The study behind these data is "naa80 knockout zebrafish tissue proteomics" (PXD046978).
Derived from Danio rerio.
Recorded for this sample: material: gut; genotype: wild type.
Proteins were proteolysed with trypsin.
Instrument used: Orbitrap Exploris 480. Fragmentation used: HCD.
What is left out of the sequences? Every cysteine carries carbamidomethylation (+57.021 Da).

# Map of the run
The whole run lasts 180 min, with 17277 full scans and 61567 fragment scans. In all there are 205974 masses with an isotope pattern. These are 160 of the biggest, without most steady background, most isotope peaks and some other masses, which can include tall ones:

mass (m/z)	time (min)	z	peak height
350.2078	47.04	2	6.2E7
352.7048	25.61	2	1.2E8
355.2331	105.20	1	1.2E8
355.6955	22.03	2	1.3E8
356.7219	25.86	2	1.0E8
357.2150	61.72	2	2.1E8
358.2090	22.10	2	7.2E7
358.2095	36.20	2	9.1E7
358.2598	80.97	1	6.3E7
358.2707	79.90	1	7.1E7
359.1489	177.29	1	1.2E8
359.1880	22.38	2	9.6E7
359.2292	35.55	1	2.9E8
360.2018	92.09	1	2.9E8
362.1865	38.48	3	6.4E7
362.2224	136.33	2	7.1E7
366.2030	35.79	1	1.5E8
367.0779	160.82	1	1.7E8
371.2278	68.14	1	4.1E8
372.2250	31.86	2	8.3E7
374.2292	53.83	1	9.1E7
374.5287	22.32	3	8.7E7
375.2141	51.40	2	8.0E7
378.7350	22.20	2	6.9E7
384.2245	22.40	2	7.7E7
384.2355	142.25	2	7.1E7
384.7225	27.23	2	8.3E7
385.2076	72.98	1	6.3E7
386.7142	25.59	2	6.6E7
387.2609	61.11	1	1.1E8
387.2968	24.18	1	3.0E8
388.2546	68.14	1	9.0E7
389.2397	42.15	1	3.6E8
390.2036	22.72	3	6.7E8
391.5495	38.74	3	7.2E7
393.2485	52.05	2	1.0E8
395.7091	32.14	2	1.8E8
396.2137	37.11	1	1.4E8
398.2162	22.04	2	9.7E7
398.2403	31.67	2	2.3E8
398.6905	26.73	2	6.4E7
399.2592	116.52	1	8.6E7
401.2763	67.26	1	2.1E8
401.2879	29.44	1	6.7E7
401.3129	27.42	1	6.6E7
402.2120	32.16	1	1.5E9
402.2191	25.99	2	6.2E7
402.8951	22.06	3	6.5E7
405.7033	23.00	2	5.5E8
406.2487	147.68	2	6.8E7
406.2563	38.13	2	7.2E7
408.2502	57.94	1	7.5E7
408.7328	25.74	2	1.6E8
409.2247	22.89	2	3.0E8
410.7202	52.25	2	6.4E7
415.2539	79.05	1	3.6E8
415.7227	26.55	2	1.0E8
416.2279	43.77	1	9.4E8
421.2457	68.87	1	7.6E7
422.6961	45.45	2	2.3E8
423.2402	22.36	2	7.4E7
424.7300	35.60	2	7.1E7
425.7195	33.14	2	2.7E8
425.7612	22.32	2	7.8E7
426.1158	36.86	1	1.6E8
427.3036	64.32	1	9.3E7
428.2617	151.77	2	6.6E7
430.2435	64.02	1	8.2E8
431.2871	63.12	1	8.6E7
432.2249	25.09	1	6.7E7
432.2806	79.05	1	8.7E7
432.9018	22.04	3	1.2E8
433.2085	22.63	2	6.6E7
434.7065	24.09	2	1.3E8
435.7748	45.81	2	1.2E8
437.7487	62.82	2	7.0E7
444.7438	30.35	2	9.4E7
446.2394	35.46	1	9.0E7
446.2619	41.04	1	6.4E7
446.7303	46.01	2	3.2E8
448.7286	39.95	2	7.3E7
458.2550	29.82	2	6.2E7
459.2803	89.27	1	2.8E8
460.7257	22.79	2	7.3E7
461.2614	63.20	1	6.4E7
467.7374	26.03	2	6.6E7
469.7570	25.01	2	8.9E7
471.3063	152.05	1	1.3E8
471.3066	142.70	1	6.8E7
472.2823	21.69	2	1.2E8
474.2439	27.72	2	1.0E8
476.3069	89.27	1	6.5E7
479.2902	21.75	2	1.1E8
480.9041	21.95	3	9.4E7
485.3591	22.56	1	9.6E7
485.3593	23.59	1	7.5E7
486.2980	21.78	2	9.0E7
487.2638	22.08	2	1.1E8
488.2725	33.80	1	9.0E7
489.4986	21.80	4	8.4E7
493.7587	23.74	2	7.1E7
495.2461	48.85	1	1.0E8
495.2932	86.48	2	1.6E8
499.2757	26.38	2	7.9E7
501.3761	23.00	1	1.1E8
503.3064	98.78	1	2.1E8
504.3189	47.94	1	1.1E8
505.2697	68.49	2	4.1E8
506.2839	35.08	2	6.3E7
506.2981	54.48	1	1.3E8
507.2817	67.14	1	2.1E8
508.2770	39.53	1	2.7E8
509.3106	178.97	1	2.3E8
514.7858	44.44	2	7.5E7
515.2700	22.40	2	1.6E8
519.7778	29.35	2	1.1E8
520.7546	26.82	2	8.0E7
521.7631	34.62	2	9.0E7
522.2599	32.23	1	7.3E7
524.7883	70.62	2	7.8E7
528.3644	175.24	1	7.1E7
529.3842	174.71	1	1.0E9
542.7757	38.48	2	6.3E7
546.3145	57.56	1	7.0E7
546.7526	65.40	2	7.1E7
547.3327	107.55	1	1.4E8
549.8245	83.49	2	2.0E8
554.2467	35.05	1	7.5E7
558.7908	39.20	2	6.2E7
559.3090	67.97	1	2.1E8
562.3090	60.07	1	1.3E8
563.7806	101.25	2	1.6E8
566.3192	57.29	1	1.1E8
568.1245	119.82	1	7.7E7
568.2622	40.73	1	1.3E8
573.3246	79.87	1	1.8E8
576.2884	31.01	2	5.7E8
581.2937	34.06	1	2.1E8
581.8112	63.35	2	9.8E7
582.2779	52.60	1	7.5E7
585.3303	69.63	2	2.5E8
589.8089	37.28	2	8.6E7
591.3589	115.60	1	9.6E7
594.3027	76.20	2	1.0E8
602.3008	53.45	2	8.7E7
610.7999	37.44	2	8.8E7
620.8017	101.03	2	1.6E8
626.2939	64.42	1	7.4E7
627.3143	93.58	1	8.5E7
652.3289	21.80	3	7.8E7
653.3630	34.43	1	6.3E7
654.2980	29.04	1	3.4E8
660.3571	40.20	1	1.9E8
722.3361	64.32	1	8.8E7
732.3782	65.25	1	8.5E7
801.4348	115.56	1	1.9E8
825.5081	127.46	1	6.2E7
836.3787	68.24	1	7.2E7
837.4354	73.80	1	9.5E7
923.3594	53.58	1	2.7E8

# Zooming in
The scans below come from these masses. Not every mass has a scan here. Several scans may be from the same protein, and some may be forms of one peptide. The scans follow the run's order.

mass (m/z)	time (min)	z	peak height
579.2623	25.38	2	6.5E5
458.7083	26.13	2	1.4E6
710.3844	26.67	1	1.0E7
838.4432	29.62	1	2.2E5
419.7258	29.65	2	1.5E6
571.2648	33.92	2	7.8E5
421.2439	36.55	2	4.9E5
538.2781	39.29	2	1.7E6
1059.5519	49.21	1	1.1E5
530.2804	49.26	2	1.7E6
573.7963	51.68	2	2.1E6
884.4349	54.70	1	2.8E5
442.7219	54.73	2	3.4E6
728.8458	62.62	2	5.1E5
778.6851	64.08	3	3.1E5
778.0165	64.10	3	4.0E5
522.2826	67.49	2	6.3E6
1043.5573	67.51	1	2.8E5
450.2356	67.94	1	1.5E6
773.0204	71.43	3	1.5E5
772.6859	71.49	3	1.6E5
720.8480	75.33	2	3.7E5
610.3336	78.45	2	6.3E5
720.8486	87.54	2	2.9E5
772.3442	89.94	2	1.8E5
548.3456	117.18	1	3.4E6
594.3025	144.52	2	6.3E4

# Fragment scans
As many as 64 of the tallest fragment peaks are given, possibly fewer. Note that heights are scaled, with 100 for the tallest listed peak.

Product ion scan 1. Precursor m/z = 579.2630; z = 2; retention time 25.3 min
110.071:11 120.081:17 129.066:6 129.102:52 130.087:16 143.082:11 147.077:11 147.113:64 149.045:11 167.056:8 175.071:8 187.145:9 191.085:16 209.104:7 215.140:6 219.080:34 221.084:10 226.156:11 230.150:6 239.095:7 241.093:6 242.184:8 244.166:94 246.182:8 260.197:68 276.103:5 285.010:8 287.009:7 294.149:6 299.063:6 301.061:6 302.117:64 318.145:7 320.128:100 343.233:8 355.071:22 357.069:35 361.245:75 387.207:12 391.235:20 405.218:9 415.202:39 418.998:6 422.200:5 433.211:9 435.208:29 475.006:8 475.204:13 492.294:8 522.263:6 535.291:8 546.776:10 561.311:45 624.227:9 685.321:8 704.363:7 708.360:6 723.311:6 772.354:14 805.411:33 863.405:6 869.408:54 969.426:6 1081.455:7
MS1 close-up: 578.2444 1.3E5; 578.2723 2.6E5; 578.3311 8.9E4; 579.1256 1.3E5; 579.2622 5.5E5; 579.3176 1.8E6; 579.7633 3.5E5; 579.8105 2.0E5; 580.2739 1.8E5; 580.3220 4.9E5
Putative peptide: SSNPSYM(ox)EVK (99%)
Protein: Microsomal triglyceride transfer protein large subunit (mttp, A0A0R4IVV0)
Assigned peaks: y1+ = 147.113, y2+ = 246.182, y4+ = 522.263, y5+ = 685.321, y6+ = 772.354, y7+ = 869.408, y7++ = 435.208, b2+ = 175.071, y1-H2O+ = 129.102, y1-NH3+ = 130.087, y6-CH4SO+ = 708.360, y7-CH4SO+ = 805.411, a2+ = 147.077

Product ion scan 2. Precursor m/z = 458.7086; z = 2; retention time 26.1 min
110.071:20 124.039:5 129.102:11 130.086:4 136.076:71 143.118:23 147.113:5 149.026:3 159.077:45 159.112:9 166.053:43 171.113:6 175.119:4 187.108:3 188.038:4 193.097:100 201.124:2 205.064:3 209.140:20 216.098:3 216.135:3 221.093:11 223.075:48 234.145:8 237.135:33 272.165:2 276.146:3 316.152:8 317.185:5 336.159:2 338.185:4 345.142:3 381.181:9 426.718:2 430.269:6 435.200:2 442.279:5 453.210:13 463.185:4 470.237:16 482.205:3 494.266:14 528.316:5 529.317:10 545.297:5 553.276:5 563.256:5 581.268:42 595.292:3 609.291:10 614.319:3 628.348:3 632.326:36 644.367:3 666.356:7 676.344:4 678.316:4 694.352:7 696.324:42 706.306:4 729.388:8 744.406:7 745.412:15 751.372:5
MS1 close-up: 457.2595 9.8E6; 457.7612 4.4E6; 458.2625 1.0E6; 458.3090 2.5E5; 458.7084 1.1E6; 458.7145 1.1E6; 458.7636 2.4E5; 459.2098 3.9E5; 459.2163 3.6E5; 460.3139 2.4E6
Putative peptide: GYSDLM(ox)SK (99%)
Protein: Microsomal triglyceride transfer protein large subunit (mttp, A0A0R4IVV0)
Assigned peaks: y1+ = 147.113, y2+ = 234.145, y3+ = 381.181, y4+ = 494.266, y5+ = 609.291, y6+ = 696.324, b2+ = 221.093, y1-H2O+ = 129.102, y1-NH3+ = 130.086, y2-H2O+ = 216.135, y4-CH4SO+ = 430.269, y5-CH4SO+ = 545.297, y6-CH4SO+ = 632.326, y6-H2O+ = 678.316, b7-CH4SO+ = 706.306, a2+ = 193.097, int. SDL = 316.152, int. SDLM(ox) = 463.185, imm. Y = 136.076

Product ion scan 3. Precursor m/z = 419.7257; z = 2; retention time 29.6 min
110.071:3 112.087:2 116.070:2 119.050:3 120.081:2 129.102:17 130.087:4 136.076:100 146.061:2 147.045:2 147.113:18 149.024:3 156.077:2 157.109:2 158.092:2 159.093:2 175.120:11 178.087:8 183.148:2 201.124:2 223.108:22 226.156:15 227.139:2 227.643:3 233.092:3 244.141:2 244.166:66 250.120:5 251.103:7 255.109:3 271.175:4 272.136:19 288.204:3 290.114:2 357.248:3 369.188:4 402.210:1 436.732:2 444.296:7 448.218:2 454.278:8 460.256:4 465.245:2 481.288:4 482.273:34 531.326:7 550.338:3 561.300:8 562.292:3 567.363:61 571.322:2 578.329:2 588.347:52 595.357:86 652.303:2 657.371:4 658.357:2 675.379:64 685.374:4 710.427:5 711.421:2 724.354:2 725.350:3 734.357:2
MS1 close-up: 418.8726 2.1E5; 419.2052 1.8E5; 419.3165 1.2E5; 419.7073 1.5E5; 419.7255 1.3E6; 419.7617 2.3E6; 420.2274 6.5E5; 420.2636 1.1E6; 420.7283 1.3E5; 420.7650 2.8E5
Putative peptide: YSGSGVLR (99%)
Protein: Microsomal triglyceride transfer protein large subunit (mttp, A0A0R4IVV0)
Assigned peaks: y1+ = 175.120, y2+ = 288.204, y4+ = 444.296, y5+ = 531.326, y6+ = 588.347, y7+ = 675.379, b2+ = 251.103, y1-H2O+ = 157.109, y1-NH3+ = 158.092, y2-NH3+ = 271.175, y6-NH3+ = 571.322, y7-H2O+ = 657.371, y7-NH3+ = 658.357, b2-H2O+ = 233.092, b3-H2O+ = 290.114, a2+ = 223.108, imm. R-NH3 = 112.087, imm. Y = 136.076

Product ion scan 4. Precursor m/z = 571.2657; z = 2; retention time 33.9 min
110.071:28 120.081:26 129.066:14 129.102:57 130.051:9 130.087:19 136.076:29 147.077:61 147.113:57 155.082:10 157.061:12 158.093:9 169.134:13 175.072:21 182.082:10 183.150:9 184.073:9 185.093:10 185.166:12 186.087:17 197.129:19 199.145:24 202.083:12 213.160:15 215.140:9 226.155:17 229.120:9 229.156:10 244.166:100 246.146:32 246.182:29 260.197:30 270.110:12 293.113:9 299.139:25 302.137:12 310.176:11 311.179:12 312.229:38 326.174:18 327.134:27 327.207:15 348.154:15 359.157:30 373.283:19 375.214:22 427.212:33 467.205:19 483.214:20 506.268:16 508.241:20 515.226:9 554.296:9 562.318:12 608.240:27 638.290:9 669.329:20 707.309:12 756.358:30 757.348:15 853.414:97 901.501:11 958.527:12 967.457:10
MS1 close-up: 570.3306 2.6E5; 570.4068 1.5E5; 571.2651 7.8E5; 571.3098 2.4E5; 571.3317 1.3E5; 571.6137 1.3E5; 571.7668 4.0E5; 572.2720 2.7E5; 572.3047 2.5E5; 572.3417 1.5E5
Relative to scan 1, the neutral mass is about 15.99 Da lighter. Shared peaks include that scan's b2+, y1+ and y2+. Shifted by that mass, divided by the ion's charge: scan 1's y4+ to 506.268, y5+ to 669.329, y6+ to 756.358, y7+ to 853.414, y7++ to 427.212.
Putative peptide: SSNPSYMEVK (99%)
Protein: Microsomal triglyceride transfer protein large subunit (mttp, A0A0R4IVV0)
Assigned peaks: y1+ = 147.113, y2+ = 246.182, y4+ = 506.268, y5+ = 669.329, y6+ = 756.358, y7+ = 853.414, y7++ = 427.212, y8+ = 967.457, b2+ = 175.072, y1-H2O+ = 129.102, y1-NH3+ = 130.087, y2-NH3+ = 229.156, b2-H2O+ = 157.061, a2+ = 147.077, int. PSY = 348.154, int. PSYME = 608.240, int. PSYMEV = 707.309, imm. Y = 136.076

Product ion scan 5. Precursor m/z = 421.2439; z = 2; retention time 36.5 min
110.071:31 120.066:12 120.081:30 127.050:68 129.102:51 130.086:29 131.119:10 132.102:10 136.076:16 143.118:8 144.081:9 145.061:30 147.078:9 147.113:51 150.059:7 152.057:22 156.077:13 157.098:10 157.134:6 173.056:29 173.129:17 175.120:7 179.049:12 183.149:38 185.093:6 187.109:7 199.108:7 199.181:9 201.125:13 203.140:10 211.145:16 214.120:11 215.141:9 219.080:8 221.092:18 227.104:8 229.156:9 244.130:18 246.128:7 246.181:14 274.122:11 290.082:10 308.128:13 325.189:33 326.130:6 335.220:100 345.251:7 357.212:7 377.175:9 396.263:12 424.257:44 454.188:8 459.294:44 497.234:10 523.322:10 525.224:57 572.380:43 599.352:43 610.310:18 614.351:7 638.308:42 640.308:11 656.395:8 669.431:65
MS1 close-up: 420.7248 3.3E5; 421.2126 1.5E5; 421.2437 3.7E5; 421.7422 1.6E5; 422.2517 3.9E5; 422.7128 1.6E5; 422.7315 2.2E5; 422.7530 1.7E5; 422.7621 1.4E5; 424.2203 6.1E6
Putative peptide: GDPINVVK (99%)
Protein: Microsomal triglyceride transfer protein large subunit (mttp, A0A0R4IVV0)
Assigned peaks: y1+ = 147.113, y2+ = 246.181, y3+ = 345.251, y4+ = 459.294, y5+ = 572.380, y6+ = 669.431, y6++ = 335.220, b2+ = 173.056, b5+ = 497.234, y1-H2O+ = 129.102, y1-NH3+ = 130.086, y2-NH3+ = 229.156, a2+ = 145.061, int. PIN = 325.189, int. PINV = 424.257, int. PINVV = 523.322

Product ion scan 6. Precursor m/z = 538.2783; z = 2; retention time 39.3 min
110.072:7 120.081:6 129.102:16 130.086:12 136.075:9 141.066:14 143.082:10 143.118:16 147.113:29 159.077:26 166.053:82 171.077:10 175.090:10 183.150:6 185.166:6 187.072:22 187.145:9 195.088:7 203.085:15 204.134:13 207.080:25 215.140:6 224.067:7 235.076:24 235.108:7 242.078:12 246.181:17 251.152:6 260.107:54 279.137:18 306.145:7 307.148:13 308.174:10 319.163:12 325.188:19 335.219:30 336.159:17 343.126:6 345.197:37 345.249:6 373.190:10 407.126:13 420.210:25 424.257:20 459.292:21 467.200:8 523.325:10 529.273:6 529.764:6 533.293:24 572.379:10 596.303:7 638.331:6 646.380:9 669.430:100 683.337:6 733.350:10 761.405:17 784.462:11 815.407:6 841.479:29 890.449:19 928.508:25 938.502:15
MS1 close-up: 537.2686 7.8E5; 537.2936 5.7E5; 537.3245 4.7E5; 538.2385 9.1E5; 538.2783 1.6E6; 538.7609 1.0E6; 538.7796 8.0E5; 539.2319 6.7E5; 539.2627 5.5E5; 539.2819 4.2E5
Against scan 5, this peptide measures about 234.07 Da heavier. Shared peaks include scan 5's y1+, y2+, y3+, y4+, y5+, y6+ and y6++. Moved by the same mass: scan 5's b2+ to 407.126 (b4+ here).
Putative peptide: M(ox)SGDPINVVK (99%)
Protein: Microsomal triglyceride transfer protein large subunit (mttp, A0A0R4IVV0)
Assigned peaks: y1+ = 147.113, y2+ = 246.181, y3+ = 345.249, y4+ = 459.292, y5+ = 572.379, y6+ = 669.430, y6++ = 335.219, y7+ = 784.462, y8+ = 841.479, y9+ = 928.508, b2+ = 235.076, b4+ = 407.126, y1-H2O+ = 129.102, y1-NH3+ = 130.086, b2-CH4SO+ = 171.077, b4-CH4SO+ = 343.126, a2+ = 207.080, parent-H2O++ = 529.273, parent-NH3++ = 529.764, int. PIN = 325.188, int. PINV = 424.257, int. PINVV = 523.325

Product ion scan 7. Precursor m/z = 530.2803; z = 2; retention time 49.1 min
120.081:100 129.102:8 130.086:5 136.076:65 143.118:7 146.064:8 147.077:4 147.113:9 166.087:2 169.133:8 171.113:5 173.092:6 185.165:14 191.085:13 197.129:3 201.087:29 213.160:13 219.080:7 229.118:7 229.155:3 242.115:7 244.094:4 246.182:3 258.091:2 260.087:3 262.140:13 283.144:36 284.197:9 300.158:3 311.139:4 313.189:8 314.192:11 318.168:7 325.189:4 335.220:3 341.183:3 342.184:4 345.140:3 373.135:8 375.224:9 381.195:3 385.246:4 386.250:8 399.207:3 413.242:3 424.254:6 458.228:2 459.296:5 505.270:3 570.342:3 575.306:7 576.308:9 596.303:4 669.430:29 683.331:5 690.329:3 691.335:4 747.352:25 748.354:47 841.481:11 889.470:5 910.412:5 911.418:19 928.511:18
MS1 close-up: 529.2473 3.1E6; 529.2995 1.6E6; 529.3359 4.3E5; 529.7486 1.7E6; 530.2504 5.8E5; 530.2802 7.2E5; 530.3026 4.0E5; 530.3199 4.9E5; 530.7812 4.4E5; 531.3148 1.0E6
Compared with scan 6, this peptide measures about 16.00 Da lighter. Shared peaks include that scan's y1+, y2+, y4+, y6+, y6++, y8+ and y9+. Shifted by that mass: scan 6's b2+ to 219.080.
Putative peptide: MSGDPINVVK (99%)
Protein: Microsomal triglyceride transfer protein large subunit (mttp, A0A0R4IVV0)
Assigned peaks: y1+ = 147.113, y2+ = 246.182, y4+ = 459.296, y6+ = 669.430, y6++ = 335.220, y8+ = 841.481, y9+ = 928.511, b2+ = 219.080, y1-H2O+ = 129.102, y1-NH3+ = 130.086, y2-NH3+ = 229.155, b3-H2O+ = 258.091, a2+ = 191.085

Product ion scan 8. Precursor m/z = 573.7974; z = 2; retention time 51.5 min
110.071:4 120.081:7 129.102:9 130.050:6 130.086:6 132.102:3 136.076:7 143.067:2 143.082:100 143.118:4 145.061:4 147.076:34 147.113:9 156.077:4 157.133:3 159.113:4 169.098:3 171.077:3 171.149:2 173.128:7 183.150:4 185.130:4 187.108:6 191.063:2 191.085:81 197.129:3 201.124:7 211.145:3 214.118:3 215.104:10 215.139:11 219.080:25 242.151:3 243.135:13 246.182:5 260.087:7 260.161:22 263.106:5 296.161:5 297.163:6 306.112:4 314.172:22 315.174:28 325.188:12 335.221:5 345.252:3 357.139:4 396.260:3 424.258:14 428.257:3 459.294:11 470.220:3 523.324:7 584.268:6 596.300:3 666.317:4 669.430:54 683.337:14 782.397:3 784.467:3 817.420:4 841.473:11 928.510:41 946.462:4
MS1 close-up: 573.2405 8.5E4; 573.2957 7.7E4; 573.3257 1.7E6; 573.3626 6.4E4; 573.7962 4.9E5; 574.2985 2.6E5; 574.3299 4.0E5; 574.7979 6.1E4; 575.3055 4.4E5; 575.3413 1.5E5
Compared with scan 7, the neutral mass is about 87.03 Da heavier. The peaks in common include scan 7's y1+, y2+, y4+, y6+, y6++, y8+ and y9+. Moved by the same mass: scan 7's b2+ to 306.112 (b3+ here).
Putative peptide: SMSGDPINVVK (99%)
Protein: Microsomal triglyceride transfer protein large subunit (mttp, A0A0R4IVV0)
Assigned peaks: y1+ = 147.113, y2+ = 246.182, y3+ = 345.252, y4+ = 459.294, y6+ = 669.430, y6++ = 335.221, y7+ = 784.467, y8+ = 841.473, y9+ = 928.510, b2+ = 219.080, b3+ = 306.112, y1-H2O+ = 129.102, y1-NH3+ = 130.086, a2+ = 191.085, int. SGD = 260.087, int. PIN = 325.188, int. SGDP = 357.139, int. PINV = 424.258, int. PINVV = 523.324

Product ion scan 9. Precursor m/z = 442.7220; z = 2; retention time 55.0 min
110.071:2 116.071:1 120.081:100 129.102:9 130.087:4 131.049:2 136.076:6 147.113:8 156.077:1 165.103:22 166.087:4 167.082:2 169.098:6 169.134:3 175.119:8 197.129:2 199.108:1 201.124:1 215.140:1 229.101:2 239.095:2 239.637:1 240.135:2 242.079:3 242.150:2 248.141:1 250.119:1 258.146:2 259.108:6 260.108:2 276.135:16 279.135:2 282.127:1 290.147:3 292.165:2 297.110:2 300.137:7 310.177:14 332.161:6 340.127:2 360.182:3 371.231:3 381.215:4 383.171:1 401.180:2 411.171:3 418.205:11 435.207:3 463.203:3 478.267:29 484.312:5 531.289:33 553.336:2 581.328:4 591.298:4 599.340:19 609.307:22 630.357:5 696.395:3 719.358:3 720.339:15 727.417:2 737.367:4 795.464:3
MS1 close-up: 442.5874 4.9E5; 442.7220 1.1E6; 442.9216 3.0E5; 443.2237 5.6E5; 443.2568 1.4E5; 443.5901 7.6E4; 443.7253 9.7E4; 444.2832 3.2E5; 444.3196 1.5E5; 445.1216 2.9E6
Putative peptide: FQMPAYK (99%)
Protein: Microsomal triglyceride transfer protein large subunit (mttp, A0A0R4IVV0)
Assigned peaks: y1+ = 147.113, y2+ = 310.177, y3+ = 381.215, y4+ = 478.267, y4++ = 239.637, y5+ = 609.307, y6+ = 737.367, b2+ = 276.135, y1-H2O+ = 129.102, y1-NH3+ = 130.087, y2-H2O+ = 292.165, y6-NH3+ = 720.339, b2-NH3+ = 259.108, a2+ = 248.141, int. PA = 169.098, int. MP = 229.101, int. QM = 260.108, int. MPA = 300.137, int. PAY = 332.161, int. MPAY = 463.203, imm. F = 120.081, imm. Y = 136.076

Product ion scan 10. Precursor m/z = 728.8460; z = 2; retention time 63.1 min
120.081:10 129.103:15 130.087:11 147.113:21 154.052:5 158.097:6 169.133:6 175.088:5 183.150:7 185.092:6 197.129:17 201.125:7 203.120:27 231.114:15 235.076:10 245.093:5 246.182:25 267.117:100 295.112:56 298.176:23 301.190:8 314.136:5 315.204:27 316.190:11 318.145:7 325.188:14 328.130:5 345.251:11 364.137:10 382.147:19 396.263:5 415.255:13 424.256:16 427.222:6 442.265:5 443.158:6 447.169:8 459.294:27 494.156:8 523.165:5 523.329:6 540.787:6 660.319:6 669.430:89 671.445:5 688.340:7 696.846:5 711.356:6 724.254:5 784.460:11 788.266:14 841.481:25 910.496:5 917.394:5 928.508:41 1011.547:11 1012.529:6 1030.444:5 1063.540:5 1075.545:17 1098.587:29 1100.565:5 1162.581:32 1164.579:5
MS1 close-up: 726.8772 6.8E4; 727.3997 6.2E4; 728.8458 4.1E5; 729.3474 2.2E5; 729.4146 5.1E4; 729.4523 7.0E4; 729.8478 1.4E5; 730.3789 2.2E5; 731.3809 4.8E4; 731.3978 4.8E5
Relative to scan 6, this peptide measures about 381.14 Da heavier. The peaks in common include scan 6's y1+, y2+, y3+, y4+, y6+, y7+, y8+ and y9+. Moved by the same mass: that scan's b4+ to 788.266 (b7+ here).
Putative peptide: M(ox)FSM(ox)SGDPINVVK (99%)
Protein: Microsomal triglyceride transfer protein large subunit (mttp, A0A0R4IVV0)
Assigned peaks: y1+ = 147.113, y2+ = 246.182, y3+ = 345.251, y4+ = 459.294, y6+ = 669.430, y7+ = 784.460, y8+ = 841.481, y9+ = 928.508, y10+ = 1075.545, y11+ = 1162.581, b2+ = 295.112, b3+ = 382.147, b7+ = 788.266, y1-H2O+ = 129.103, y1-NH3+ = 130.087, y4-NH3+ = 442.265, y9-H2O+ = 910.496, y10-CH4SO+ = 1011.547, y11-CH4SO+ = 1098.587, b2-CH4SO+ = 231.114, b3-CH4SO+ = 318.145, b3-H2O+ = 364.137, a2+ = 267.117, parent-CH4SO++ = 696.846, int. SM(ox) = 235.076, int. PIN = 325.188, int. PINV = 424.256, int. PINVV = 523.329, imm. F = 120.081

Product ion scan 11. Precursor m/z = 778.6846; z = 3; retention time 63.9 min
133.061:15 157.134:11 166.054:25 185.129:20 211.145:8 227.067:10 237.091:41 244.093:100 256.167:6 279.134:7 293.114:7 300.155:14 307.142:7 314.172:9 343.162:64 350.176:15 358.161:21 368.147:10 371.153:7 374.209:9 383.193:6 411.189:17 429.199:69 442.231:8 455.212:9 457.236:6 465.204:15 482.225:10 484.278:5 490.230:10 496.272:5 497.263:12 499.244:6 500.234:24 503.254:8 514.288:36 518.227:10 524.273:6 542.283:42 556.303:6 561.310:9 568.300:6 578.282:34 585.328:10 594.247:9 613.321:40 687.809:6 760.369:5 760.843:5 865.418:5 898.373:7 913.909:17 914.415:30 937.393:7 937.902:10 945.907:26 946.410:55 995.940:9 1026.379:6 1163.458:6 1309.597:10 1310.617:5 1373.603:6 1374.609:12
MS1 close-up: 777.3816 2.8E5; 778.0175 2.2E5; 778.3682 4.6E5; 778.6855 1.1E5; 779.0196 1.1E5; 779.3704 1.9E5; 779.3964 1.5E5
Putative peptide: DQVVPGSEFPLHQENSNM(ox)CK at M+2 (80%)
Protein: Microsomal triglyceride transfer protein large subunit (mttp, A0A0R4IVV0), if the peptide is right
Assigned peaks: y2+ = 307.142, y8+ = 1026.379, y9+ = 1163.458, y11+ = 1373.603, y12++ = 760.843, y16++ = 945.907, b2+ = 244.093, b3+ = 343.162, b4+ = 442.231, y11-CH4SO+ = 1309.597, y16-CH4SO++ = 913.909, y16-NH3++ = 937.393, b2-NH3+ = 227.067, b6-H2O+ = 578.282, int. PGSEF = 518.227, y16-CH4SO++ 13C = 914.415, y16-NH3++ 13C = 937.902, y16++ 13C = 946.410, y11+ 13C = 1374.609

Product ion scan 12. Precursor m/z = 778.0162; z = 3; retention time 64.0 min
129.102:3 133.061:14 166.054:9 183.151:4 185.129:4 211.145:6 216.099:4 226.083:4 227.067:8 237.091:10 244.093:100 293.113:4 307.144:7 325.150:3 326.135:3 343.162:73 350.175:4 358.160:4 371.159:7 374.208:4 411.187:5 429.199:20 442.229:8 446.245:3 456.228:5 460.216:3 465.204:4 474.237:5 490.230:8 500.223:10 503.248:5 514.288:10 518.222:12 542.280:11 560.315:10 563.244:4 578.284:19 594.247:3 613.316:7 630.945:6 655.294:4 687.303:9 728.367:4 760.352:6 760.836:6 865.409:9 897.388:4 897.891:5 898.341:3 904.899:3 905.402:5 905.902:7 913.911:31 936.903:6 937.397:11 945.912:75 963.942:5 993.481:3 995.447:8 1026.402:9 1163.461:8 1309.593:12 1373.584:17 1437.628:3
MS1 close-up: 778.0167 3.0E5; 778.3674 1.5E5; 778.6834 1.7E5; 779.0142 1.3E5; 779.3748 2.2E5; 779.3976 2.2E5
Putative peptide: DQVVPGSEFPLHQENSNM(ox)CK (99%)
Protein: Microsomal triglyceride transfer protein large subunit (mttp, A0A0R4IVV0)
Assigned peaks: y2+ = 307.144, y7+ = 898.341, y8+ = 1026.402, y9+ = 1163.461, y11+ = 1373.584, y11++ = 687.303, y12++ = 760.836, y15++ = 897.388, y16++ = 945.912, y17++ = 995.447, b2+ = 244.093, b3+ = 343.162, b4+ = 442.229, y1-H2O+ = 129.102, y11-CH4SO+ = 1309.593, y16-CH4SO++ = 913.911, y16-H2O++ = 936.903, y16-NH3++ = 937.397, b2-H2O+ = 226.083, b2-NH3+ = 227.067, b3-H2O+ = 325.150, b3-NH3+ = 326.135, a2+ = 216.099, int. PL-CO = 183.151, int. PL = 211.145, int. PGSE = 371.159, int. PGSEF = 518.222, y15++ 13C = 897.891

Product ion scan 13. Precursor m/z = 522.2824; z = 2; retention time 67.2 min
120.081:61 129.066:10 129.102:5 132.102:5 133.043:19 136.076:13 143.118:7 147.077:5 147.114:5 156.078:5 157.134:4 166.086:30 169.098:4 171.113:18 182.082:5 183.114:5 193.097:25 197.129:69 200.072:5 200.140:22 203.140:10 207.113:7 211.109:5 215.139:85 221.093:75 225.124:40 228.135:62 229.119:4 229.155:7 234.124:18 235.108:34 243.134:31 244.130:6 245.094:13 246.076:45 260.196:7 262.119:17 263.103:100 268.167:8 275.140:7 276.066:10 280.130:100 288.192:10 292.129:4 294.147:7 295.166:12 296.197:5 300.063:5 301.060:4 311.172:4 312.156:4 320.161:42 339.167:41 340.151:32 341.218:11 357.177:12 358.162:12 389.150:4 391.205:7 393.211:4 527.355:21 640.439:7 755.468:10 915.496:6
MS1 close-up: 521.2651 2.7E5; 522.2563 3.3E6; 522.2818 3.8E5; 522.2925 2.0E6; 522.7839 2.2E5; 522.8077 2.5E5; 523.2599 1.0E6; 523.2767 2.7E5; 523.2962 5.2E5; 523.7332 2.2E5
Putative peptide: GACDLPAVLK (90%)
Protein: Microsomal triglyceride transfer protein large subunit (mttp, A0A0R4IVV0)
Assigned peaks: y1+ = 147.114, y2+ = 260.196, y5+ = 527.355, y6+ = 640.439, y7+ = 755.468, y8+ = 915.496, b2+ = 129.066, y1-H2O+ = 129.102, imm. C(cam) = 133.043

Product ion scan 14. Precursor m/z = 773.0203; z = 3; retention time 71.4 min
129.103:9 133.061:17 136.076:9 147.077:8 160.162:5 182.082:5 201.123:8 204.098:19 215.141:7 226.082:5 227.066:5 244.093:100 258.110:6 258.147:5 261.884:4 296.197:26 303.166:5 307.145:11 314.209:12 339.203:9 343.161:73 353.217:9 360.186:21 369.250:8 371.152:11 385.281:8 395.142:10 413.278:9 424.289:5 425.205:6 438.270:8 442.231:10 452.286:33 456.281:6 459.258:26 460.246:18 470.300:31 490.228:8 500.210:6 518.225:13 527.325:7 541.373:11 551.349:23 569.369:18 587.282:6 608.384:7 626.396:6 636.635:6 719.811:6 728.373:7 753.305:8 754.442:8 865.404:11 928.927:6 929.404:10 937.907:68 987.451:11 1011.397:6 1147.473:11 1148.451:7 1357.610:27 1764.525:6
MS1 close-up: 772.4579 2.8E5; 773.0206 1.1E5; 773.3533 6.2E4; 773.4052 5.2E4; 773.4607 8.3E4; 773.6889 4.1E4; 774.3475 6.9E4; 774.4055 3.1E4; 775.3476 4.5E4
Putative peptide: DQVVPGSEFPLHQENSNMCK at M+1 (90%)
Protein: Microsomal triglyceride transfer protein large subunit (mttp, A0A0R4IVV0)
Assigned peaks: y2+ = 307.145, y6+ = 753.305, y9+ = 1147.473, y11+ = 1357.610, y16++ = 937.907, y17++ = 987.451, b2+ = 244.093, b3+ = 343.161, b4+ = 442.231, y1-H2O+ = 129.103, y16-NH3++ = 929.404, b2-H2O+ = 226.082, b2-NH3+ = 227.066, b4-NH3+ = 425.205, int. VVP = 296.197, int. VVPG = 353.217, int. PGSEF = 518.225

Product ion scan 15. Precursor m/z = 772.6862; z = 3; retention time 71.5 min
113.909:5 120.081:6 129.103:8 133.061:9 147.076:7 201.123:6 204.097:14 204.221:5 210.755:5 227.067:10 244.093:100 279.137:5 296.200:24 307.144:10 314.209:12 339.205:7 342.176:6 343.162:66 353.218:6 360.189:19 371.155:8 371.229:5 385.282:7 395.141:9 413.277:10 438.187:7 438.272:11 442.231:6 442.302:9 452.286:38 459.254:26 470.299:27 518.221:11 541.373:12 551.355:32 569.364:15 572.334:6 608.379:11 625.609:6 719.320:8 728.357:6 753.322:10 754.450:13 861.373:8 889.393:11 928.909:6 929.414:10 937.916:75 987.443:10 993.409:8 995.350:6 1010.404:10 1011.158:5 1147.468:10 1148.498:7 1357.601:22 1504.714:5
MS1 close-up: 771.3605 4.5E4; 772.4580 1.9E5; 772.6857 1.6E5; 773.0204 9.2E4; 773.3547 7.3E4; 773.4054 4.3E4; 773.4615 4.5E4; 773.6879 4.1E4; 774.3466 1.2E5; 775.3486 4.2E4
Relative to scan 12, this peptide measures about 15.99 Da lighter. The peaks in common include that scan's b2+, b3+, b4+ and y2+. Moved by the same mass, divided by the ion's charge: scan 12's y8+ to 1010.404, y9+ to 1147.468, y11+ to 1357.601, y15++ to 889.393, y16++ to 937.916.
Putative peptide: DQVVPGSEFPLHQENSNMCK (90%)
Protein: Microsomal triglyceride transfer protein large subunit (mttp, A0A0R4IVV0)
Assigned peaks: y2+ = 307.144, y3+ = 438.187, y8+ = 1010.404, y9+ = 1147.468, y11+ = 1357.601, y15++ = 889.393, y16++ = 937.916, y17++ = 987.443, b2+ = 244.093, b3+ = 343.162, b4+ = 442.231, y1-H2O+ = 129.103, y16-H2O++ = 928.909, b2-NH3+ = 227.067, int. VVP = 296.200, int. VVPG = 353.218, int. PGSE = 371.155, imm. F = 120.081, y16-H2O++ 13C = 929.414

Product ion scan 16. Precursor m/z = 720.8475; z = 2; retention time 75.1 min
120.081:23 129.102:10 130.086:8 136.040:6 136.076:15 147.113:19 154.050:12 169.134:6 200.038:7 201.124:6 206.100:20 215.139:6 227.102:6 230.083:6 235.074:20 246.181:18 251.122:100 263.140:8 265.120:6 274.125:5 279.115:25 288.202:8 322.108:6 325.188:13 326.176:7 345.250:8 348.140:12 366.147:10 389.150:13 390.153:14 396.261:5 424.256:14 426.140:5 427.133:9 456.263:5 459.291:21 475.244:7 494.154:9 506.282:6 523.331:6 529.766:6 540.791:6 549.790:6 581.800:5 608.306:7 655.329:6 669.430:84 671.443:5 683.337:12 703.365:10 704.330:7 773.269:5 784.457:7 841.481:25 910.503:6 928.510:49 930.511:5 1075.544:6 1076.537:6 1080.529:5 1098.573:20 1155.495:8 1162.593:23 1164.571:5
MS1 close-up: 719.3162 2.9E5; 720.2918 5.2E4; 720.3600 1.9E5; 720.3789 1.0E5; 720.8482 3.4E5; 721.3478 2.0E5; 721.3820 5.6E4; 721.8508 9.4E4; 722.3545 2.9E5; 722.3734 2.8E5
Relative to scan 10, the neutral mass is about 16.00 Da lighter. Shared peaks include scan 10's y3+, y4+, y6+, y7+, y8+, y9+, y10+ and y11+. Shifted by that mass: that scan's b2+ to 279.115, b3+ to 366.147.
Putative peptide: MFSM(ox)SGDPINVVK (99%)
Protein: Microsomal triglyceride transfer protein large subunit (mttp, A0A0R4IVV0)
Assigned peaks: y1+ = 147.113, y2+ = 246.181, y3+ = 345.250, y4+ = 459.291, y6+ = 669.430, y7+ = 784.457, y8+ = 841.481, y9+ = 928.510, y10+ = 1075.544, y11+ = 1162.593, y11++ = 581.800, y12++ = 655.329, b2+ = 279.115, b3+ = 366.147, y1-H2O+ = 129.102, y1-NH3+ = 130.086, y9-H2O+ = 910.503, y10-NH3++ = 529.766, y11-CH4SO+ = 1098.573, y11-CH4SO++ = 549.790, b3-H2O+ = 348.140, a2+ = 251.122, int. SM(ox) = 235.074, int. SM(ox)S = 322.108, int. PIN = 325.188, int. PINV = 424.256, imm. F = 120.081

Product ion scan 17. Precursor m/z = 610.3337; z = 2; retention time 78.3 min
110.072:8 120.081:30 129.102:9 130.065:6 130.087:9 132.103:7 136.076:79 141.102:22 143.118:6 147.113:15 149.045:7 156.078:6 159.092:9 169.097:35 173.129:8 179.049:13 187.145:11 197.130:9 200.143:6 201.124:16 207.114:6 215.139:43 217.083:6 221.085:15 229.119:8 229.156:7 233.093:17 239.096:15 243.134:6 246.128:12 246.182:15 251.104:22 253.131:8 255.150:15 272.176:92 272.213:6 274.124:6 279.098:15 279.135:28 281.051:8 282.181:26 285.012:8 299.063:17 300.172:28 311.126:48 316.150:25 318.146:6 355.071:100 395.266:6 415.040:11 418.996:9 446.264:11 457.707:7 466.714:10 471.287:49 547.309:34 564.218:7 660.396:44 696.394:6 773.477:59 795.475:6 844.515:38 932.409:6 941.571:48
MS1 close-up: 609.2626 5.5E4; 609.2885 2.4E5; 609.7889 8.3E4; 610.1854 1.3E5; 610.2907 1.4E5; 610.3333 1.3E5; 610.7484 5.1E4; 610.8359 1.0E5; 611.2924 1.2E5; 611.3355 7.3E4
Putative peptide: YDPALITAEVK (99%)
Protein: Microsomal triglyceride transfer protein large subunit (mttp, A0A0R4IVV0)
Assigned peaks: y1+ = 147.113, y2+ = 246.182, y4+ = 446.264, y5+ = 547.309, y6+ = 660.396, y7+ = 773.477, y8+ = 844.515, y9+ = 941.571, y9++ = 471.287, b2+ = 279.098, y1-H2O+ = 129.102, y1-NH3+ = 130.087, y2-NH3+ = 229.156, a2+ = 251.104, int. PAL = 282.181, int. PALI = 395.266, imm. Y = 136.076

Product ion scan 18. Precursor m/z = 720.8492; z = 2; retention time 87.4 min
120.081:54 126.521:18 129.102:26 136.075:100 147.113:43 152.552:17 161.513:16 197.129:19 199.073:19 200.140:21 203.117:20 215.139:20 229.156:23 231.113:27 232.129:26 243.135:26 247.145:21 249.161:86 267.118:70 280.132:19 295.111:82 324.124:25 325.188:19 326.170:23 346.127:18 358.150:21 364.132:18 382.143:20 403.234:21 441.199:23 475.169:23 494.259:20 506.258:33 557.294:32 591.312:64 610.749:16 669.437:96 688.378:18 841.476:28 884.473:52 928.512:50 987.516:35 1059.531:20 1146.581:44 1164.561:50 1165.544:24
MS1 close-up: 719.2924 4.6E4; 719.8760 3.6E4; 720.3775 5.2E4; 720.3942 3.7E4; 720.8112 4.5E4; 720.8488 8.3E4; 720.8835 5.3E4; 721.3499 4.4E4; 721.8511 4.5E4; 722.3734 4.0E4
Same precursor as scan 16, but 12 min later. A modification may sit on another residue here, which would move the fragments between the two sites. Recurring here: that scan's y1+, y6+, y8+ and y9+.
Putative peptide: M(ox)FSMSGDPINVVK (99%)
Protein: Microsomal triglyceride transfer protein large subunit (mttp, A0A0R4IVV0)
Assigned peaks: y1+ = 147.113, y6+ = 669.437, y8+ = 841.476, y9+ = 928.512, y11+ = 1146.581, b2+ = 295.111, b3+ = 382.143, y1-H2O+ = 129.102, y2-NH3+ = 229.156, b2-CH4SO+ = 231.113, b3-H2O+ = 364.132, a2+ = 267.118, int. PIN = 325.188, int. DPI = 326.170, imm. F = 120.081

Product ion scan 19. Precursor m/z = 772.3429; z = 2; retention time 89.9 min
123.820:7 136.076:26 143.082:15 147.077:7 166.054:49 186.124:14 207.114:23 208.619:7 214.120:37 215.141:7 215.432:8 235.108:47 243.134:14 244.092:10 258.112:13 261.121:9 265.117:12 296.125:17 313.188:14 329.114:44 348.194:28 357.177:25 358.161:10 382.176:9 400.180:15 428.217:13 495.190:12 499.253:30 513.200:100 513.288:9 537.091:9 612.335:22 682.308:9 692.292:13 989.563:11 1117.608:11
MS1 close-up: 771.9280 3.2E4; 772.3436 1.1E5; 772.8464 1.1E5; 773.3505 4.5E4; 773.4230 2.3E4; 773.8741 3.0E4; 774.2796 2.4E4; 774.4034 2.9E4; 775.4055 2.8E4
Putative peptide: AAAADVIMSSNPSYM(ox) (99%)
Protein: Microsomal triglyceride transfer protein large subunit (mttp, A0A0R4IVV0)
Assigned peaks: y1+ = 166.054, y2+ = 329.114, y4+ = 513.200, b2+ = 143.082, b3+ = 214.120, b5+ = 400.180, b6+ = 499.253, b7+ = 612.335, y2-CH4SO+ = 265.117, y4-H2O+ = 495.190, b5-H2O+ = 382.176, a3+ = 186.124, int. AADV = 357.177, imm. Y = 136.076

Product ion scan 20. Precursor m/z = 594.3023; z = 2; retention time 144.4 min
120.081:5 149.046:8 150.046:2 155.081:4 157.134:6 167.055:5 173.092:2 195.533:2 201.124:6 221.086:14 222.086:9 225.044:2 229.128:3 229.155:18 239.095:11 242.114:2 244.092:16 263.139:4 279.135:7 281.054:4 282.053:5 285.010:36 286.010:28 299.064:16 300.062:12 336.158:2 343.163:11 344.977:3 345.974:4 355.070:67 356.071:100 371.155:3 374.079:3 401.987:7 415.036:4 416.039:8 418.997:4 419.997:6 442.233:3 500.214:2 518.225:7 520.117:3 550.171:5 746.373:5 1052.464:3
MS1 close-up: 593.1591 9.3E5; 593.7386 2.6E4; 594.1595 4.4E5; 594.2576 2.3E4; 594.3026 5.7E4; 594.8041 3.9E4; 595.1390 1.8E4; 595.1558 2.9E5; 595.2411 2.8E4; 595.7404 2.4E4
Compared with scan 15, the neutral mass is about 1128.45 Da lighter. Recurring here: scan 15's b2+, b3+ and b4+. Shifted by that mass: that scan's y11+ to 229.155 (y2+ here).
Putative peptide: DQVVPGSEFPL (50%)
Protein: Microsomal triglyceride transfer protein large subunit (mttp, A0A0R4IVV0), if the peptide is right
Assigned peaks: y2+ = 229.155, y7+ = 746.373, b2+ = 244.092, b3+ = 343.163, b4+ = 442.233, imm. F = 120.081

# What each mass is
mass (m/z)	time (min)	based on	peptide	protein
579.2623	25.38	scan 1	SSNPSYM(ox)EVK	mttp
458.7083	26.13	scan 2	GYSDLM(ox)SK	mttp
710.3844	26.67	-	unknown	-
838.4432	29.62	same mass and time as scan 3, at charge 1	YSGSGVLR	mttp
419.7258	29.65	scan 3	YSGSGVLR	mttp
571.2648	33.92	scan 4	SSNPSYMEVK	mttp
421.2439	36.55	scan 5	GDPINVVK	mttp
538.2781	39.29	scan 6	M(ox)SGDPINVVK	mttp
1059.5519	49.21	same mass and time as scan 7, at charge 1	MSGDPINVVK	mttp
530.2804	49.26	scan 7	MSGDPINVVK	mttp
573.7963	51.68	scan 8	SMSGDPINVVK	mttp
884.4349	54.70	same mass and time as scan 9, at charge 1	FQMPAYK	mttp
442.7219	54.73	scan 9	FQMPAYK	mttp
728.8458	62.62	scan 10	M(ox)FSM(ox)SGDPINVVK	mttp
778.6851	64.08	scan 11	DQVVPGSEFPLHQENSNM(ox)CK at M+2 (uncertain)	mttp, if the peptide is right
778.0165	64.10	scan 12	DQVVPGSEFPLHQENSNM(ox)CK	mttp
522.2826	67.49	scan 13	GACDLPAVLK	mttp
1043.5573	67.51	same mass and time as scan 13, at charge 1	GACDLPAVLK	mttp
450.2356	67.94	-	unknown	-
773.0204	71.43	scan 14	DQVVPGSEFPLHQENSNMCK at M+1	mttp
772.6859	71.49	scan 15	DQVVPGSEFPLHQENSNMCK	mttp
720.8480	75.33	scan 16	MFSM(ox)SGDPINVVK	mttp
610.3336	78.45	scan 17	YDPALITAEVK	mttp
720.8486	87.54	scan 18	M(ox)FSMSGDPINVVK	mttp
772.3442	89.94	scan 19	AAAADVIMSSNPSYM(ox)	mttp
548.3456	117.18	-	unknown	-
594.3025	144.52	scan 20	DQVVPGSEFPL (uncertain)	mttp, if the peptide is right

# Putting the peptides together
- Scans 1, 2, 3, 4, 5, 6, 7, 8, 9, 10, 12, 13, 14, 15, 16, 17, 18 and 19: 12 peptides of Microsomal triglyceride transfer protein large subunit (mttp, A0A0R4IVV0). These scans cover residues 441-450, 509-519, 539-556, 583-589, 635-642, 707-727 and 858-877 of its 884 residues. Scans 11 and 20 may belong here too.